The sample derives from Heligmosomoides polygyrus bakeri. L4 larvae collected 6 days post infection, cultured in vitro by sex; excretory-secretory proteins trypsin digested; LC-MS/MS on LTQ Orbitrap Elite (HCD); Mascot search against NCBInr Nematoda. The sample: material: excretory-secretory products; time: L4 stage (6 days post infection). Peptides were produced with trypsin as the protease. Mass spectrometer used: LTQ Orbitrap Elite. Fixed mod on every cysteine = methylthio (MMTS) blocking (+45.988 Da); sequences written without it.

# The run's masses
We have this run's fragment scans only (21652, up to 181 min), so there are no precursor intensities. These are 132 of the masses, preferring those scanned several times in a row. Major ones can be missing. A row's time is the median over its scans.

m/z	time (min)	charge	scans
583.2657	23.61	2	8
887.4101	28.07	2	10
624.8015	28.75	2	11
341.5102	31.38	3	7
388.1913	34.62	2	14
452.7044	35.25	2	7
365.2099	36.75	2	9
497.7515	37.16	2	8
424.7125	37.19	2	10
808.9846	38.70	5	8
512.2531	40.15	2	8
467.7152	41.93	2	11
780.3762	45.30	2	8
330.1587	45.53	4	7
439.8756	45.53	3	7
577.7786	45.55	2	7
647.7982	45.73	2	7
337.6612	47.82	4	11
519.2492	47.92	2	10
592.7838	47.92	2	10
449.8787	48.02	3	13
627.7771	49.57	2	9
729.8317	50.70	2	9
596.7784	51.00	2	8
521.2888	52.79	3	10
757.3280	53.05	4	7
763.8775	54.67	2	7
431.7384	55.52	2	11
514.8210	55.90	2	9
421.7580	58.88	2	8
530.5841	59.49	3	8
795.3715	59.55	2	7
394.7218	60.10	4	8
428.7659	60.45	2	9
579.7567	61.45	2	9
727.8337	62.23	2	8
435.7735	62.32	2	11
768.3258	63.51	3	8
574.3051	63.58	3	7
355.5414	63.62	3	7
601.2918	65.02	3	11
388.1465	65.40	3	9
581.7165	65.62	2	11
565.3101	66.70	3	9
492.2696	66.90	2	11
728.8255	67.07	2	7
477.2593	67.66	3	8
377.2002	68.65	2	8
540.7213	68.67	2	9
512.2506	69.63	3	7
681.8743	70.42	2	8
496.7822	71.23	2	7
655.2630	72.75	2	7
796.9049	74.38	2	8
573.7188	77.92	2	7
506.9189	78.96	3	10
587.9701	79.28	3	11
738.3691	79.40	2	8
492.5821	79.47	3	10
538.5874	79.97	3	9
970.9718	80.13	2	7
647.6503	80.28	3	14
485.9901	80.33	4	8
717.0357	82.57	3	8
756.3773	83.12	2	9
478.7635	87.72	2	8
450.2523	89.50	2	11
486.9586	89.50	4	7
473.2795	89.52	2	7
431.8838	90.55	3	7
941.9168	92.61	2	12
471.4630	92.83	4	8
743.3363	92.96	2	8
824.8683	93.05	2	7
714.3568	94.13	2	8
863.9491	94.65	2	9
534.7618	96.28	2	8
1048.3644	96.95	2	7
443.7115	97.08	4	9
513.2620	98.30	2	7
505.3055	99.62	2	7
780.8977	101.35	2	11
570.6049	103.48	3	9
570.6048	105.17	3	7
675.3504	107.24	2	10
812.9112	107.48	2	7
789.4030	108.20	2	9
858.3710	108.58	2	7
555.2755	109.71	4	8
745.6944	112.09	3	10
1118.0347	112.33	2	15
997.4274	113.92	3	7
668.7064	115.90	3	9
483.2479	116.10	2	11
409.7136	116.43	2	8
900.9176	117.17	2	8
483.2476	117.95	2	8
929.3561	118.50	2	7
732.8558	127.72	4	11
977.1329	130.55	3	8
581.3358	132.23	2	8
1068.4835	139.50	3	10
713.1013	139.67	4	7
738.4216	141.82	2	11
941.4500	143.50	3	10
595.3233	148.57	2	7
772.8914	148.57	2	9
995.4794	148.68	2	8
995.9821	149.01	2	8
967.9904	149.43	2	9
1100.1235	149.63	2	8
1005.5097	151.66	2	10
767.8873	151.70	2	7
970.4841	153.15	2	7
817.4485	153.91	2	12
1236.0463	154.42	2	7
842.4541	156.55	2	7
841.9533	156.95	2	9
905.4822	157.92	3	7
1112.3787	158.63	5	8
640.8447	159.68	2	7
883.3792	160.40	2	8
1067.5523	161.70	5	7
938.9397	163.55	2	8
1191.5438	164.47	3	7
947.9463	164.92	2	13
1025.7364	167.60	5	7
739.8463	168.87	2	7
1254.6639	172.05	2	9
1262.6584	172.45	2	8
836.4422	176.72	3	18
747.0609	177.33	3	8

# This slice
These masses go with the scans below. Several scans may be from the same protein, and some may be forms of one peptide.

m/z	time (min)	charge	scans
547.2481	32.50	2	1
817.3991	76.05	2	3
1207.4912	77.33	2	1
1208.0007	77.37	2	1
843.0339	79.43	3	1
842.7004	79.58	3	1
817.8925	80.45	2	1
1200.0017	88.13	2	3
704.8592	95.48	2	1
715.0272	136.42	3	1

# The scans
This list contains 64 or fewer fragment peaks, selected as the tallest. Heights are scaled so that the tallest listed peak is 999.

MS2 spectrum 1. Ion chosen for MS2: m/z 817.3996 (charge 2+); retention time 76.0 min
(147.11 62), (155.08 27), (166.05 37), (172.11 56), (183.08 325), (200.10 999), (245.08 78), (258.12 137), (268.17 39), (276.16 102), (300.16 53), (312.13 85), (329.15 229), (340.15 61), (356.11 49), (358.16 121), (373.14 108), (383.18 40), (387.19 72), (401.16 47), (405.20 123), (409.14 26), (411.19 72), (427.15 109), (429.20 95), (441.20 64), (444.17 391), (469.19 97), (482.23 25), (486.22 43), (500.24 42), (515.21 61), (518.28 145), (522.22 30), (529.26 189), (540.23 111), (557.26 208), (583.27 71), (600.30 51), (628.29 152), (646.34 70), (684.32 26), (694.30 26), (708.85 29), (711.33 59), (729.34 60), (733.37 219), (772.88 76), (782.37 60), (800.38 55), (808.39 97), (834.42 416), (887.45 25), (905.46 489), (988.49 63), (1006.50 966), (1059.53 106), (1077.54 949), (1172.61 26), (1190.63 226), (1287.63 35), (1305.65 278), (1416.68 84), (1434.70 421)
Possible identities:
1) AQEDLATATSQLEEK | secure
Source protein: Tropomyosin (A8D2L1)
Fragment annotation:
(147.11 62) ?, (155.08 27) ?, (166.05 37) ?, (172.11 56) a_2, (183.08 325) b_2-NH3, (200.10 999) b_2, (245.08 78) int. ED, (258.12 137) ?, (268.17 39) ?, (276.16 102) y_2, (300.16 53) int. DLA, (312.13 85) ?, (329.15 229) b_3, (340.15 61) int. EDL-H2O, (356.11 49) ?, (358.16 121) int. EDL, (373.14 108) int. QED, (383.18 40) ?, (387.19 72) y_3-H2O, (401.16 47) ?, (405.20 123) y_3, (409.14 26) ?, (411.19 72) ?, (427.15 109) ?, (429.20 95) int. EDLA, (441.20 64) ?, (444.17 391) b_4, (469.19 97) ?, (482.23 25) ?, (486.22 43) int. QEDL, (500.24 42) int. QLEE, (515.21 61) ?, (518.28 145) y_4, (522.22 30) ?, (529.26 189) a_5, (540.23 111) b_5-NH3, (557.26 208) b_5, (583.27 71) ?, (600.30 51) a_6, (628.29 152) b_6, (646.34 70) y_5, (684.32 26) ?, (694.30 26) ?, (708.85 29) y_13-H2O++, (711.33 59) b_7-H2O, (729.34 60) b_7, (733.37 219) y_6, (772.88 76) y_14-H2O++, (782.37 60) b_8-H2O, (800.38 55) b_8, (808.39 97) precursor-H2O++, (834.42 416) y_7, (887.45 25) y_8-H2O, (905.46 489) y_8, (988.49 63) y_9-H2O, (1006.50 966) y_9, (1059.53 106) y_10-H2O, (1077.54 949) y_10, (1172.61 26) y_11-H2O, (1190.63 226) y_11, (1287.63 35) y_12-H2O, (1305.65 278) y_12, (1416.68 84) y_13-H2O, (1434.70 421) y_13

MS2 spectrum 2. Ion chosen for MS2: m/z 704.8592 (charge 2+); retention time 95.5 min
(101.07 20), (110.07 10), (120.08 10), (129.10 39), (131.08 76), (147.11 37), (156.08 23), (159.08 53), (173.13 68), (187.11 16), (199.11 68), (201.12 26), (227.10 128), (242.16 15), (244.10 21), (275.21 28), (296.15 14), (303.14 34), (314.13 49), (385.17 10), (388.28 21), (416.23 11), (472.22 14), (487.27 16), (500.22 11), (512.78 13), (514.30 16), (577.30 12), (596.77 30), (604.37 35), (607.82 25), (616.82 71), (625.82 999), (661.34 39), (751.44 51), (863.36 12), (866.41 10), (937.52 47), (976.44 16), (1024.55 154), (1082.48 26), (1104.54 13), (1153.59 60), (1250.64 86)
Possible identities:
1) SAPESWFSELKK | secure
Source protein: Venom allergen/ancylostoma secreted protein-like 10 (G4XWX9)
Fragment annotation:
(101.07 20) ?, (110.07 10) ?, (120.08 10) immonium F, (129.10 39) ?, (131.08 76) a_2, (147.11 37) y_1, (156.08 23) ?, (159.08 53) b_2, (173.13 68) ?, (187.11 16) ?, (199.11 68) int. PE-CO, (201.12 26) ?, (227.10 128) int. PE, (242.16 15) ?, (244.10 21) ?, (275.21 28) y_2, (296.15 14) ?, (303.14 34) ?, (314.13 49) int. PES, (385.17 10) b_4, (388.28 21) ?, (416.23 11) ?, (472.22 14) ?, (487.27 16) ?, (500.22 11) int. PESW, (512.78 13) y_8++, (514.30 16) ?, (577.30 12) y_9++, (596.77 30) ?, (604.37 35) y_5, (607.82 25) ?, (616.82 71) y_10-H2O++, (625.82 999) y_10++, (661.34 39) y_11++, (751.44 51) ?, (863.36 12) ?, (866.41 10) ?, (937.52 47) y_7, (976.44 16) ?, (1024.55 154) y_8, (1082.48 26) ?, (1104.54 13) ?, (1153.59 60) y_9, (1250.64 86) y_10

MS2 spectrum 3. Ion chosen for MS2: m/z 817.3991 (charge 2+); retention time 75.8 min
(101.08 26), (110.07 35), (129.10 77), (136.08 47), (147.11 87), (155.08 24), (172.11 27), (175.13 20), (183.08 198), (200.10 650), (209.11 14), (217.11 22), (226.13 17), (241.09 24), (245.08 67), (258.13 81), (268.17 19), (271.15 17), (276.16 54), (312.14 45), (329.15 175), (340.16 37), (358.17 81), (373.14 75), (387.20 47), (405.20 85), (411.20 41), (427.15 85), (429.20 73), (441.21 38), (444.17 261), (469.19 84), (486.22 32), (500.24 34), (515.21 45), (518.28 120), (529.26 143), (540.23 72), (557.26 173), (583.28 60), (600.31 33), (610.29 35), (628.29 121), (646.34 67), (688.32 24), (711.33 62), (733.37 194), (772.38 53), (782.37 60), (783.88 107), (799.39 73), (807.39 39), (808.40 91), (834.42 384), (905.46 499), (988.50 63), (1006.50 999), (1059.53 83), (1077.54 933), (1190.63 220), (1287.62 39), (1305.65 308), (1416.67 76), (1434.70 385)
Same precursor as scan 1 and at about the same time. Shared peaks include scan 1's y_6, y_7, y_8, y_9, y_10, y_11, y_12 and y_13.
Possible identities:
1) AQEDLATATSQLEEK | secure
Source protein: Tropomyosin (A8D2L1)
Fragment annotation:
(101.08 26) ?, (110.07 35) ?, (129.10 77) y_1-H2O, (136.08 47) ?, (147.11 87) ?, (155.08 24) ?, (172.11 27) ?, (175.13 20) ?, (183.08 198) b_2-NH3, (200.10 650) b_2, (209.11 14) ?, (217.11 22) ?, (226.13 17) ?, (241.09 24) ?, (245.08 67) ?, (258.13 81) ?, (268.17 19) ?, (271.15 17) ?, (276.16 54) ?, (312.14 45) ?, (329.15 175) ?, (340.16 37) ?, (358.17 81) ?, (373.14 75) int. QED, (387.20 47) ?, (405.20 85) y_3, (411.20 41) ?, (427.15 85) ?, (429.20 73) int. EDLA, (441.21 38) ?, (444.17 261) b_4, (469.19 84) ?, (486.22 32) int. QEDL, (500.24 34) int. QLEE, (515.21 45) ?, (518.28 120) y_4, (529.26 143) a_5, (540.23 72) b_5-NH3, (557.26 173) b_5, (583.28 60) ?, (600.31 33) ?, (610.29 35) ?, (628.29 121) b_6, (646.34 67) y_5, (688.32 24) ?, (711.33 62) b_7-H2O, (733.37 194) y_6, (772.38 53) ?, (782.37 60) b_8-H2O, (783.88 107) ?, (799.39 73) ?, (807.39 39) ?, (808.40 91) precursor-H2O++, (834.42 384) y_7, (905.46 499) y_8, (988.50 63) y_9-H2O, (1006.50 999) y_9, (1059.53 83) y_10-H2O, (1077.54 933) y_10, (1190.63 220) y_11, (1287.62 39) ?, (1305.65 308) y_12, (1416.67 76) y_13-H2O, (1434.70 385) y_13

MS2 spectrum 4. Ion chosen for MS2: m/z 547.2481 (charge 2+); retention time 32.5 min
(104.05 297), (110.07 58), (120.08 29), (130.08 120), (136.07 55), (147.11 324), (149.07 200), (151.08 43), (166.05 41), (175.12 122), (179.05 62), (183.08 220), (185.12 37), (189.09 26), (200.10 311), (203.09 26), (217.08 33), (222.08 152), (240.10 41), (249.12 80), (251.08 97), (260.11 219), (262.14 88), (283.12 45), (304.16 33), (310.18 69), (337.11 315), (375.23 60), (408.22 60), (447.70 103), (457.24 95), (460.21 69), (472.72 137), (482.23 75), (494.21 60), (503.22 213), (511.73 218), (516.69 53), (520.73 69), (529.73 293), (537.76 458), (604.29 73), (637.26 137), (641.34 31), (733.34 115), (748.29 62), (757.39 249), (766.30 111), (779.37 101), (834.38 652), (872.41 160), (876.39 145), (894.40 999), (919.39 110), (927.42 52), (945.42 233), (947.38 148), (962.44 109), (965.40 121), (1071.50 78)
Possible identities:
1) MQTENDLDK | probable
Source protein: Tropomyosin (A8D2L1)
Fragment annotation:
(104.05 297) immonium M, (110.07 58) ?, (120.08 29) ?, (130.08 120) y_1-NH3, (136.07 55) ?, (147.11 324) ?, (149.07 200) ?, (151.08 43) ?, (166.05 41) ?, (175.12 122) ?, (179.05 62) ?, (183.08 220) ?, (185.12 37) ?, (189.09 26) ?, (200.10 311) ?, (203.09 26) ?, (217.08 33) ?, (222.08 152) ?, (240.10 41) ?, (249.12 80) ?, (251.08 97) ?, (260.11 219) b_2, (262.14 88) y_2, (283.12 45) ?, (304.16 33) ?, (310.18 69) ?, (337.11 315) ?, (375.23 60) y_3, (408.22 60) ?, (447.70 103) ?, (457.24 95) ?, (460.21 69) ?, (472.72 137) y_8-H2O++, (482.23 75) ?, (494.21 60) ?, (503.22 213) ?, (511.73 218) ?, (516.69 53) ?, (520.73 69) ?, (529.73 293) ?, (537.76 458) ?, (604.29 73) y_5, (637.26 137) ?, (641.34 31) ?, (733.34 115) y_6, (748.29 62) ?, (757.39 249) ?, (766.30 111) ?, (779.37 101) ?, (834.38 652) y_7, (872.41 160) ?, (876.39 145) ?, (894.40 999) ?, (919.39 110) a_8, (927.42 52) ?, (945.42 233) y_8-NH3, (947.38 148) b_8, (962.44 109) y_8, (965.40 121) ?, (1071.50 78) ?

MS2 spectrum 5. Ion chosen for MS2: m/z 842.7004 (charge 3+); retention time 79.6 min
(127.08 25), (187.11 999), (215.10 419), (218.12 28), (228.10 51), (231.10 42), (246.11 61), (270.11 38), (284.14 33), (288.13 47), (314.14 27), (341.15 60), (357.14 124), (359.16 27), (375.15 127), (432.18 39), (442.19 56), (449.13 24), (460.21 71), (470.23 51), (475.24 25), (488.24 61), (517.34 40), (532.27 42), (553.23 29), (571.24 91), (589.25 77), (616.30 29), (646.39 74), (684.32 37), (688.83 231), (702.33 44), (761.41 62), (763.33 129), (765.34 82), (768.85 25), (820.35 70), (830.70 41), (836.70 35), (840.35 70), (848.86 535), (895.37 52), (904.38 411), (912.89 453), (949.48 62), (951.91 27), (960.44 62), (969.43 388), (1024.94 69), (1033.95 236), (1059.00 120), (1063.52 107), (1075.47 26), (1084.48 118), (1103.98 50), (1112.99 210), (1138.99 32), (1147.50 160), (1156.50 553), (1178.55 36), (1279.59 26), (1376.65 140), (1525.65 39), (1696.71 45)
Possible identities:
1) DVSGTEIQGNCPTDNGMDETIRK | secure
Source protein: Venom allergen/ancylostoma secreted protein-like 10 (G4XWX9)
Fragment annotation:
(127.08 25) ?, (187.11 999) a_2, (215.10 419) b_2, (218.12 28) ?, (228.10 51) int. SGT-H2O, (231.10 42) int. TE, (246.11 61) int. SGT, (270.11 38) ?, (284.14 33) ?, (288.13 47) ?, (314.14 27) ?, (341.15 60) b_4-H2O, (357.14 124) ?, (359.16 27) b_4, (375.15 127) int. SGTE, (432.18 39) ?, (442.19 56) b_5-H2O, (449.13 24) int. QGNC, (460.21 71) ?, (470.23 51) ?, (475.24 25) y_8++, (488.24 61) ?, (517.34 40) y_4, (532.27 42) y_9++, (553.23 29) ?, (571.24 91) b_6-H2O, (589.25 77) b_6, (616.30 29) ?, (646.39 74) y_5, (684.32 37) b_7-H2O, (688.83 231) y_12++, (702.33 44) b_7, (761.41 62) ?, (763.33 129) y_13++, (765.34 82) ?, (768.85 25) ?, (820.35 70) y_14++, (830.70 41) ?, (836.70 35) precursor-H2O+++, (840.35 70) y_15-NH3++, (848.86 535) y_15++, (895.37 52) ?, (904.38 411) y_16-NH3++, (912.89 453) y_16++, (949.48 62) y_8, (951.91 27) ?, (960.44 62) ?, (969.43 388) y_17++, (1024.94 69) y_18-H2O++, (1033.95 236) y_18++, (1059.00 120) ?, (1063.52 107) y_9, (1075.47 26) y_19-H2O++, (1084.48 118) y_19++, (1103.98 50) y_20-H2O++, (1112.99 210) y_20++, (1138.99 32) ?, (1147.50 160) y_21-H2O++, (1156.50 553) y_21++, (1178.55 36) y_10, (1279.59 26) y_11, (1376.65 140) y_12, (1525.65 39) y_13, (1696.71 45) y_15

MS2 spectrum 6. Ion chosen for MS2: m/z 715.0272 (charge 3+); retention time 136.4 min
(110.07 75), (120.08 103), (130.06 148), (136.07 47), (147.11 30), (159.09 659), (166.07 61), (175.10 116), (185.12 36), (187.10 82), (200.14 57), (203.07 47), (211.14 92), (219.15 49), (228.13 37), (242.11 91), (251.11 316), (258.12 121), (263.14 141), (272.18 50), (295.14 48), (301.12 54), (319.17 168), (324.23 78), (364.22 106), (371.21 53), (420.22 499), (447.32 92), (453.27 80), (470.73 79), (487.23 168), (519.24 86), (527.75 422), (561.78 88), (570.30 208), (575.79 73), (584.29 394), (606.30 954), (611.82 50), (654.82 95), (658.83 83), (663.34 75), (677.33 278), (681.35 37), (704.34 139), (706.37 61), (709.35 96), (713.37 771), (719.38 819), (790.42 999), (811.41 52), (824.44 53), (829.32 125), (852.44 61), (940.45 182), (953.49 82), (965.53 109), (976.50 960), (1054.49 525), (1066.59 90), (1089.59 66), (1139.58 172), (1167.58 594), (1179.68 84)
Possible identities:
1) SDQRPGLGENIWALWTSGR | secure
Source protein: Venom allergen/ancylostoma secreted protein-like 10 (G4XWX9)
Fragment annotation:
(110.07 75) ?, (120.08 103) ?, (130.06 148) ?, (136.07 47) ?, (147.11 30) ?, (159.09 659) immonium W, (166.07 61) ?, (175.10 116) ?, (185.12 36) ?, (187.10 82) ?, (200.14 57) int. NI-CO, (203.07 47) b_2, (211.14 92) ?, (219.15 49) ?, (228.13 37) int. NI, (242.11 91) ?, (251.11 316) ?, (258.12 121) int. WA, (263.14 141) ?, (272.18 50) ?, (295.14 48) y_5-NH3++, (301.12 54) int. GEN, (319.17 168) y_3, (324.23 78) ?, (364.22 106) ?, (371.21 53) int. IWA, (420.22 499) y_4, (447.32 92) ?, (453.27 80) ?, (470.73 79) b_9++, (487.23 168) b_4, (519.24 86) b_10-NH3++, (527.75 422) b_10++, (561.78 88) ?, (570.30 208) ?, (575.79 73) ?, (584.29 394) b_11++, (606.30 954) y_5, (611.82 50) ?, (654.82 95) ?, (658.83 83) ?, (663.34 75) ?, (677.33 278) b_12++, (681.35 37) ?, (704.34 139) b_13-NH3++, (706.37 61) ?, (709.35 96) precursor-NH3+++, (713.37 771) ?, (719.38 819) y_6, (790.42 999) y_7, (811.41 52) b_8, (824.44 53) ?, (829.32 125) ?, (852.44 61) ?, (940.45 182) b_9, (953.49 82) ?, (965.53 109) ?, (976.50 960) y_8, (1054.49 525) b_10, (1066.59 90) ?, (1089.59 66) y_9, (1139.58 172) a_11, (1167.58 594) b_11, (1179.68 84) ?

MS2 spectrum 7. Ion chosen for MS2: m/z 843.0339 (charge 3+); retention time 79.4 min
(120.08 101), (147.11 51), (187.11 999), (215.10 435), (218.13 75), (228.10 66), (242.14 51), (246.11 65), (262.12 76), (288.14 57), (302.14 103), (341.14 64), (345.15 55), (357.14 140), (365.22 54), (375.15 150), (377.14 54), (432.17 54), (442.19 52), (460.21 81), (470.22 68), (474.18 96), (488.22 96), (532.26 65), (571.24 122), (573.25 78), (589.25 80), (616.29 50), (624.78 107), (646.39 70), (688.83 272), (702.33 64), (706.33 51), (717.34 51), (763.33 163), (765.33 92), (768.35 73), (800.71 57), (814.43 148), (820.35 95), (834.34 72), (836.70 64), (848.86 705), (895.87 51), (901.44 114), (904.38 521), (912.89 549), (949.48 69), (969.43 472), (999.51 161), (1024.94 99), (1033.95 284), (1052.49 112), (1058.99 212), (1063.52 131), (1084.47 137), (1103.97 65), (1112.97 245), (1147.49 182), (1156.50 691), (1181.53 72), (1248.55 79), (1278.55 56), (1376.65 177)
Possible identities:
1) DVSGTEIQGNCPTDNGMDETIRK as its M+1 isotope | secure
Source protein: Venom allergen/ancylostoma secreted protein-like 10 (G4XWX9)
Fragment annotation:
(120.08 101) ?, (147.11 51) ?, (187.11 999) a_2, (215.10 435) b_2, (218.13 75) ?, (228.10 66) int. SGT-H2O, (242.14 51) ?, (246.11 65) int. SGT, (262.12 76) ?, (288.14 57) ?, (302.14 103) b_3, (341.14 64) b_4-H2O, (345.15 55) ?, (357.14 140) ?, (365.22 54) ?, (375.15 150) int. SGTE, (377.14 54) ?, (432.17 54) ?, (442.19 52) b_5-H2O, (460.21 81) b_5, (470.22 68) ?, (474.18 96) ?, (488.22 96) ?, (532.26 65) y_9++, (571.24 122) b_6-H2O, (573.25 78) ?, (589.25 80) b_6, (616.29 50) ?, (624.78 107) ?, (646.39 70) y_5, (688.83 272) y_12++, (702.33 64) b_7, (706.33 51) ?, (717.34 51) ?, (763.33 163) y_13++, (765.33 92) ?, (768.35 73) ?, (800.71 57) ?, (814.43 148) ?, (820.35 95) y_14++, (834.34 72) ?, (836.70 64) precursor-H2O+++, (848.86 705) y_15++, (895.87 51) ?, (901.44 114) ?, (904.38 521) y_16-NH3++, (912.89 549) y_16++, (949.48 69) y_8, (969.43 472) y_17++, (999.51 161) ?, (1024.94 99) y_18-H2O++, (1033.95 284) y_18++, (1052.49 112) ?, (1058.99 212) ?, (1063.52 131) y_9, (1084.47 137) y_19++, (1103.97 65) y_20-H2O++, (1112.97 245) ?, (1147.49 182) y_21-H2O++, (1156.50 691) y_21++, (1181.53 72) ?, (1248.55 79) ?, (1278.55 56) ?, (1376.65 177) y_12

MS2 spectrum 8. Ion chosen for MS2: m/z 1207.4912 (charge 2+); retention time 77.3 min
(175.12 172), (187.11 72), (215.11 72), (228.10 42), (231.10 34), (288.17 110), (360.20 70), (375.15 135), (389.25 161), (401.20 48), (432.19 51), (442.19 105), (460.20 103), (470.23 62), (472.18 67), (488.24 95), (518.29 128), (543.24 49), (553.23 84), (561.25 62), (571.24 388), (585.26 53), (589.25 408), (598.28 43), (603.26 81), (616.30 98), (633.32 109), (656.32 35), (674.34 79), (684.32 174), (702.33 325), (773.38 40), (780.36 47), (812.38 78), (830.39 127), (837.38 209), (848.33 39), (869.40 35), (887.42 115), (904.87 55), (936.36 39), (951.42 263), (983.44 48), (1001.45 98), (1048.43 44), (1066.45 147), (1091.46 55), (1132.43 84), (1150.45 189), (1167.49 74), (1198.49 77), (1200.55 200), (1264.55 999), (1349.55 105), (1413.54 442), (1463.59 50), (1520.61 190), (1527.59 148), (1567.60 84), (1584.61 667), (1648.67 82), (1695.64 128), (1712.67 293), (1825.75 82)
Compared with scan 5, this peptide measures about 112.11 Da lighter. Recurring here: that scan's b_6 and b_7. Shifted by that mass: that scan's y_8 to 837.38 (y_7 here), y_9 to 951.42 (y_8 here), y_10 to 1066.45 (y_9 here), y_11 to 1167.49 (y_10 here), y_12 to 1264.55 (y_11 here).
Possible identities:
1) DVSGTEIQGNCPTDNGM[+15.9949]DETIR | probable
Source protein: Venom allergen/ancylostoma secreted protein-like 10 (G4XWX9)
Fragment annotation:
(175.12 172) y_1, (187.11 72) a_2, (215.11 72) ?, (228.10 42) ?, (231.10 34) int. TE, (288.17 110) ?, (360.20 70) ?, (375.15 135) int. SGTE, (389.25 161) y_3, (401.20 48) int. GTEI, (432.19 51) ?, (442.19 105) b_5-H2O, (460.20 103) b_5, (470.23 62) ?, (472.18 67) ?, (488.24 95) ?, (518.29 128) y_4, (543.24 49) ?, (553.23 84) ?, (561.25 62) a_6, (571.24 388) b_6-H2O, (585.26 53) ?, (589.25 408) b_6, (598.28 43) ?, (603.26 81) ?, (616.30 98) y_5-NH3, (633.32 109) y_5, (656.32 35) ?, (674.34 79) a_7, (684.32 174) b_7-H2O, (702.33 325) b_7, (773.38 40) y_7-CH4SO, (780.36 47) y_6, (812.38 78) b_8-H2O, (830.39 127) b_8, (837.38 209) y_7, (848.33 39) y_15-NH3++, (869.40 35) b_9-H2O, (887.42 115) b_9, (904.87 55) y_16-NH3++, (936.36 39) ?, (951.42 263) y_8, (983.44 48) b_10-H2O, (1001.45 98) b_10, (1048.43 44) y_9-H2O, (1066.45 147) y_9, (1091.46 55) y_20-H2O++, (1132.43 84) b_11-H2O, (1150.45 189) b_11, (1167.49 74) y_10, (1198.49 77) precursor-H2O++, (1200.55 200) y_11-CH4SO, (1264.55 999) y_11, (1349.55 105) y_12-CH4SO, (1413.54 442) y_12, (1463.59 50) b_14, (1520.61 190) y_14-CH4SO, (1527.59 148) y_13, (1567.60 84) y_14-NH3, (1584.61 667) y_14, (1648.67 82) y_15-CH4SO, (1695.64 128) y_15-NH3, (1712.67 293) y_15, (1825.75 82) y_16

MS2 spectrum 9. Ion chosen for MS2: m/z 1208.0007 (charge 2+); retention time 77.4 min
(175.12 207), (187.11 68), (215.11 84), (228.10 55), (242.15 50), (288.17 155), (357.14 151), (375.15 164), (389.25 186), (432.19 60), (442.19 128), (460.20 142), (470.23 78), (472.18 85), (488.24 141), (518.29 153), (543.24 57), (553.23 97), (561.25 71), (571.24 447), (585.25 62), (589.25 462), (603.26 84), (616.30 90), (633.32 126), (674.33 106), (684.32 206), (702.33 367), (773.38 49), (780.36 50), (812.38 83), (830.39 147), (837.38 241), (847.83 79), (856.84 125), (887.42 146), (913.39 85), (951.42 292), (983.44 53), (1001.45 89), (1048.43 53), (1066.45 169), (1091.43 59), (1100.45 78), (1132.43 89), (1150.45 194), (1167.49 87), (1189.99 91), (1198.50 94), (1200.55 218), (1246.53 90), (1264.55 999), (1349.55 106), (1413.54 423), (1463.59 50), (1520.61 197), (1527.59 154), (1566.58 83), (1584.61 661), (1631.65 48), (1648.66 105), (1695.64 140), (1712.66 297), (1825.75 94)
Possible identities:
1) DVSGTEIQGNCPTDNGM[+15.9949]DETIR as its M+1 isotope | secure
Source protein: Venom allergen/ancylostoma secreted protein-like 10 (G4XWX9)
Fragment annotation:
(175.12 207) y_1, (187.11 68) a_2, (215.11 84) ?, (228.10 55) ?, (242.15 50) ?, (288.17 155) ?, (357.14 151) ?, (375.15 164) int. SGTE, (389.25 186) y_3, (432.19 60) ?, (442.19 128) b_5-H2O, (460.20 142) b_5, (470.23 78) ?, (472.18 85) ?, (488.24 141) ?, (518.29 153) y_4, (543.24 57) ?, (553.23 97) ?, (561.25 71) ?, (571.24 447) b_6-H2O, (585.25 62) ?, (589.25 462) b_6, (603.26 84) ?, (616.30 90) y_5-NH3, (633.32 126) y_5, (674.33 106) ?, (684.32 206) b_7-H2O, (702.33 367) b_7, (773.38 49) y_7-CH4SO, (780.36 50) y_6, (812.38 83) b_8-H2O, (830.39 147) b_8, (837.38 241) y_7, (847.83 79) y_15-H2O++, (856.84 125) y_15++, (887.42 146) b_9, (913.39 85) y_16++, (951.42 292) y_8, (983.44 53) b_10-H2O, (1001.45 89) b_10, (1048.43 53) y_9-H2O, (1066.45 169) y_9, (1091.43 59) ?, (1100.45 78) y_20++, (1132.43 89) b_11-H2O, (1150.45 194) b_11, (1167.49 87) y_10, (1189.99 91) ?, (1198.50 94) precursor-H2O++, (1200.55 218) y_11-CH4SO, (1246.53 90) y_11-H2O, (1264.55 999) y_11, (1349.55 106) y_12-CH4SO, (1413.54 423) y_12, (1463.59 50) b_14, (1520.61 197) y_14-CH4SO, (1527.59 154) y_13, (1566.58 83) ?, (1584.61 661) y_14, (1631.65 48) ?, (1648.66 105) y_15-CH4SO, (1695.64 140) y_15-NH3, (1712.66 297) y_15, (1825.75 94) y_16

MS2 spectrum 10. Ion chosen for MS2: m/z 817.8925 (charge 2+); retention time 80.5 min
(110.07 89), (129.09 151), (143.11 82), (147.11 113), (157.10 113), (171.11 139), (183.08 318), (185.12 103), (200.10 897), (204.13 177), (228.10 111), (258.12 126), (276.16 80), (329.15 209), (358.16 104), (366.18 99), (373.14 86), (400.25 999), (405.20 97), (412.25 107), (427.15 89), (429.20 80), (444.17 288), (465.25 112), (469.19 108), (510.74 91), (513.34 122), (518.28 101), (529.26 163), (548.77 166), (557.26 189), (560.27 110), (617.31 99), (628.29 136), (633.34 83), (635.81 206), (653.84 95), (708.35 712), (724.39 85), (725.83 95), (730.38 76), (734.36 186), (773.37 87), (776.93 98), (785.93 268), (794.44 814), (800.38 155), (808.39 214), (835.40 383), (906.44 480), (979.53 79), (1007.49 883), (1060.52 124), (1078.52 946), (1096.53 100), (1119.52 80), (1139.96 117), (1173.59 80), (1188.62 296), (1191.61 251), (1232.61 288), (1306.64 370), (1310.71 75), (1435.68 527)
Compared with scan 1, the neutral mass is about 0.99 Da heavier. Shared peaks include that scan's b_3, b_4, b_5, b_6, b_8, y_2, y_3 and y_4. Shifted by that mass: scan 1's y_6 to 734.36, y_7 to 835.40, y_8 to 906.44, y_9 to 1007.49, y_10 to 1078.52.
Possible identities:
1) AQEDLATATSQ[+0.9840]LEEK | secure
Source protein: Tropomyosin (A8D2L1)
Fragment annotation:
(110.07 89) ?, (129.09 151) ?, (143.11 82) ?, (147.11 113) y_1, (157.10 113) ?, (171.11 139) ?, (183.08 318) ?, (185.12 103) ?, (200.10 897) b_2, (204.13 177) ?, (228.10 111) ?, (258.12 126) ?, (276.16 80) y_2, (329.15 209) b_3, (358.16 104) int. EDL, (366.18 99) ?, (373.14 86) int. QED, (400.25 999) ?, (405.20 97) y_3, (412.25 107) ?, (427.15 89) ?, (429.20 80) int. EDLA, (444.17 288) b_4, (465.25 112) ?, (469.19 108) ?, (510.74 91) ?, (513.34 122) ?, (518.28 101) y_4, (529.26 163) a_5, (548.77 166) ?, (557.26 189) b_5, (560.27 110) ?, (617.31 99) ?, (628.29 136) b_6, (633.34 83) ?, (635.81 206) ?, (653.84 95) ?, (708.35 712) ?, (724.39 85) ?, (725.83 95) ?, (730.38 76) ?, (734.36 186) y_6, (773.37 87) y_14-H2O++, (776.93 98) ?, (785.93 268) ?, (794.44 814) ?, (800.38 155) b_8, (808.39 214) ?, (835.40 383) y_7, (906.44 480) y_8, (979.53 79) ?, (1007.49 883) y_9, (1060.52 124) y_10-H2O, (1078.52 946) y_10, (1096.53 100) ?, (1119.52 80) ?, (1139.96 117) ?, (1173.59 80) ?, (1188.62 296) ?, (1191.61 251) y_11, (1232.61 288) ?, (1306.64 370) y_12, (1310.71 75) ?, (1435.68 527) y_13

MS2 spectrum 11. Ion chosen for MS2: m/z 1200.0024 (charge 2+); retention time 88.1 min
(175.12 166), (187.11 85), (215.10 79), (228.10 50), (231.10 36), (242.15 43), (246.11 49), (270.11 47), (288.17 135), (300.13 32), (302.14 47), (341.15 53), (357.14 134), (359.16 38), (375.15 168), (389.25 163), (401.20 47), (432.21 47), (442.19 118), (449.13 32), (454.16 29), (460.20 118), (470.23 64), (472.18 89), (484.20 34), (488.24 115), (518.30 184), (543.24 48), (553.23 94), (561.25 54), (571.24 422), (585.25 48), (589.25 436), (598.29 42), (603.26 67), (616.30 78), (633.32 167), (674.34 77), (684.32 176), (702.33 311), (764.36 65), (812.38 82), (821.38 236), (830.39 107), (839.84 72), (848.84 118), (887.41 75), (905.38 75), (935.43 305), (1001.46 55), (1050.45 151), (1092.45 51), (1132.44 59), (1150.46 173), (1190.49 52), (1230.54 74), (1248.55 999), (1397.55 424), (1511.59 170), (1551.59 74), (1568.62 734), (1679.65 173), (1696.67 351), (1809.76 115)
Possible identities:
1) DVSGTEIQGNCPTDNGMDETIR as its M+1 isotope | secure
Source protein: Venom allergen/ancylostoma secreted protein-like 10 (G4XWX9)
Fragment annotation:
(175.12 166) y_1, (187.11 85) a_2, (215.10 79) b_2, (228.10 50) int. SGT-H2O, (231.10 36) int. TE, (242.15 43) int. IQ, (246.11 49) int. SGT, (270.11 47) ?, (288.17 135) ?, (300.13 32) int. QGN, (302.14 47) b_3, (341.15 53) b_4-H2O, (357.14 134) ?, (359.16 38) b_4, (375.15 168) int. SGTE, (389.25 163) y_3, (401.20 47) int. GTEI, (432.21 47) ?, (442.19 118) b_5-H2O, (449.13 32) int. QGNC, (454.16 29) ?, (460.20 118) ?, (470.23 64) ?, (472.18 89) ?, (484.20 34) ?, (488.24 115) ?, (518.30 184) y_4, (543.24 48) ?, (553.23 94) ?, (561.25 54) ?, (571.24 422) b_6-H2O, (585.25 48) ?, (589.25 436) b_6, (598.29 42) ?, (603.26 67) ?, (616.30 78) y_5-NH3, (633.32 167) y_5, (674.34 77) a_7, (684.32 176) b_7-H2O, (702.33 311) b_7, (764.36 65) y_6, (812.38 82) b_8-H2O, (821.38 236) y_7, (830.39 107) b_8, (839.84 72) y_15-H2O++, (848.84 118) y_15++, (887.41 75) b_9, (905.38 75) y_16++, (935.43 305) y_8, (1001.46 55) b_10, (1050.45 151) y_9, (1092.45 51) y_20++, (1132.44 59) b_11-H2O, (1150.46 173) b_11, (1190.49 52) precursor-H2O++, (1230.54 74) y_11-H2O, (1248.55 999) y_11, (1397.55 424) y_12, (1511.59 170) y_13, (1551.59 74) y_14-NH3, (1568.62 734) y_14, (1679.65 173) y_15-NH3, (1696.67 351) y_15, (1809.76 115) y_16

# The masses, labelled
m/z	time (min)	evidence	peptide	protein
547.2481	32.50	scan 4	MQTENDLDK	Tropomyosin (A8D2L1)
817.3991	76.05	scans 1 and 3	AQEDLATATSQLEEK	Tropomyosin (A8D2L1)
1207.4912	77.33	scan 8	DVSGTEIQGNCPTDNGM[+15.9949]DETIR	Venom allergen/ancylostoma secreted protein-like 10 (G4XWX9)
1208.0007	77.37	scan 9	DVSGTEIQGNCPTDNGM[+15.9949]DETIR as its M+1 isotope	Venom allergen/ancylostoma secreted protein-like 10 (G4XWX9)
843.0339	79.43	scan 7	DVSGTEIQGNCPTDNGMDETIRK as its M+1 isotope	Venom allergen/ancylostoma secreted protein-like 10 (G4XWX9)
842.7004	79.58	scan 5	DVSGTEIQGNCPTDNGMDETIRK	Venom allergen/ancylostoma secreted protein-like 10 (G4XWX9)
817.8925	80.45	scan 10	AQEDLATATSQ[+0.9840]LEEK	Tropomyosin (A8D2L1)
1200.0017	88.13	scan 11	DVSGTEIQGNCPTDNGMDETIR as its M+1 isotope	Venom allergen/ancylostoma secreted protein-like 10 (G4XWX9)
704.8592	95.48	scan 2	SAPESWFSELKK	Venom allergen/ancylostoma secreted protein-like 10 (G4XWX9)
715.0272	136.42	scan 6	SDQRPGLGENIWALWTSGR	Venom allergen/ancylostoma secreted protein-like 10 (G4XWX9)

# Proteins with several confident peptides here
- Scans 1, 3, 4 and 10: 2 peptides of Tropomyosin (A8D2L1). These scans cover residues 51-74 of its 284 residues.
- Scans 2, 5, 6, 7, 8, 9 and 11: 4 peptides of Venom allergen/ancylostoma secreted protein-like 10 (G4XWX9). These scans cover residues 28-50, 111-129 and 138-149 of its 257 residues.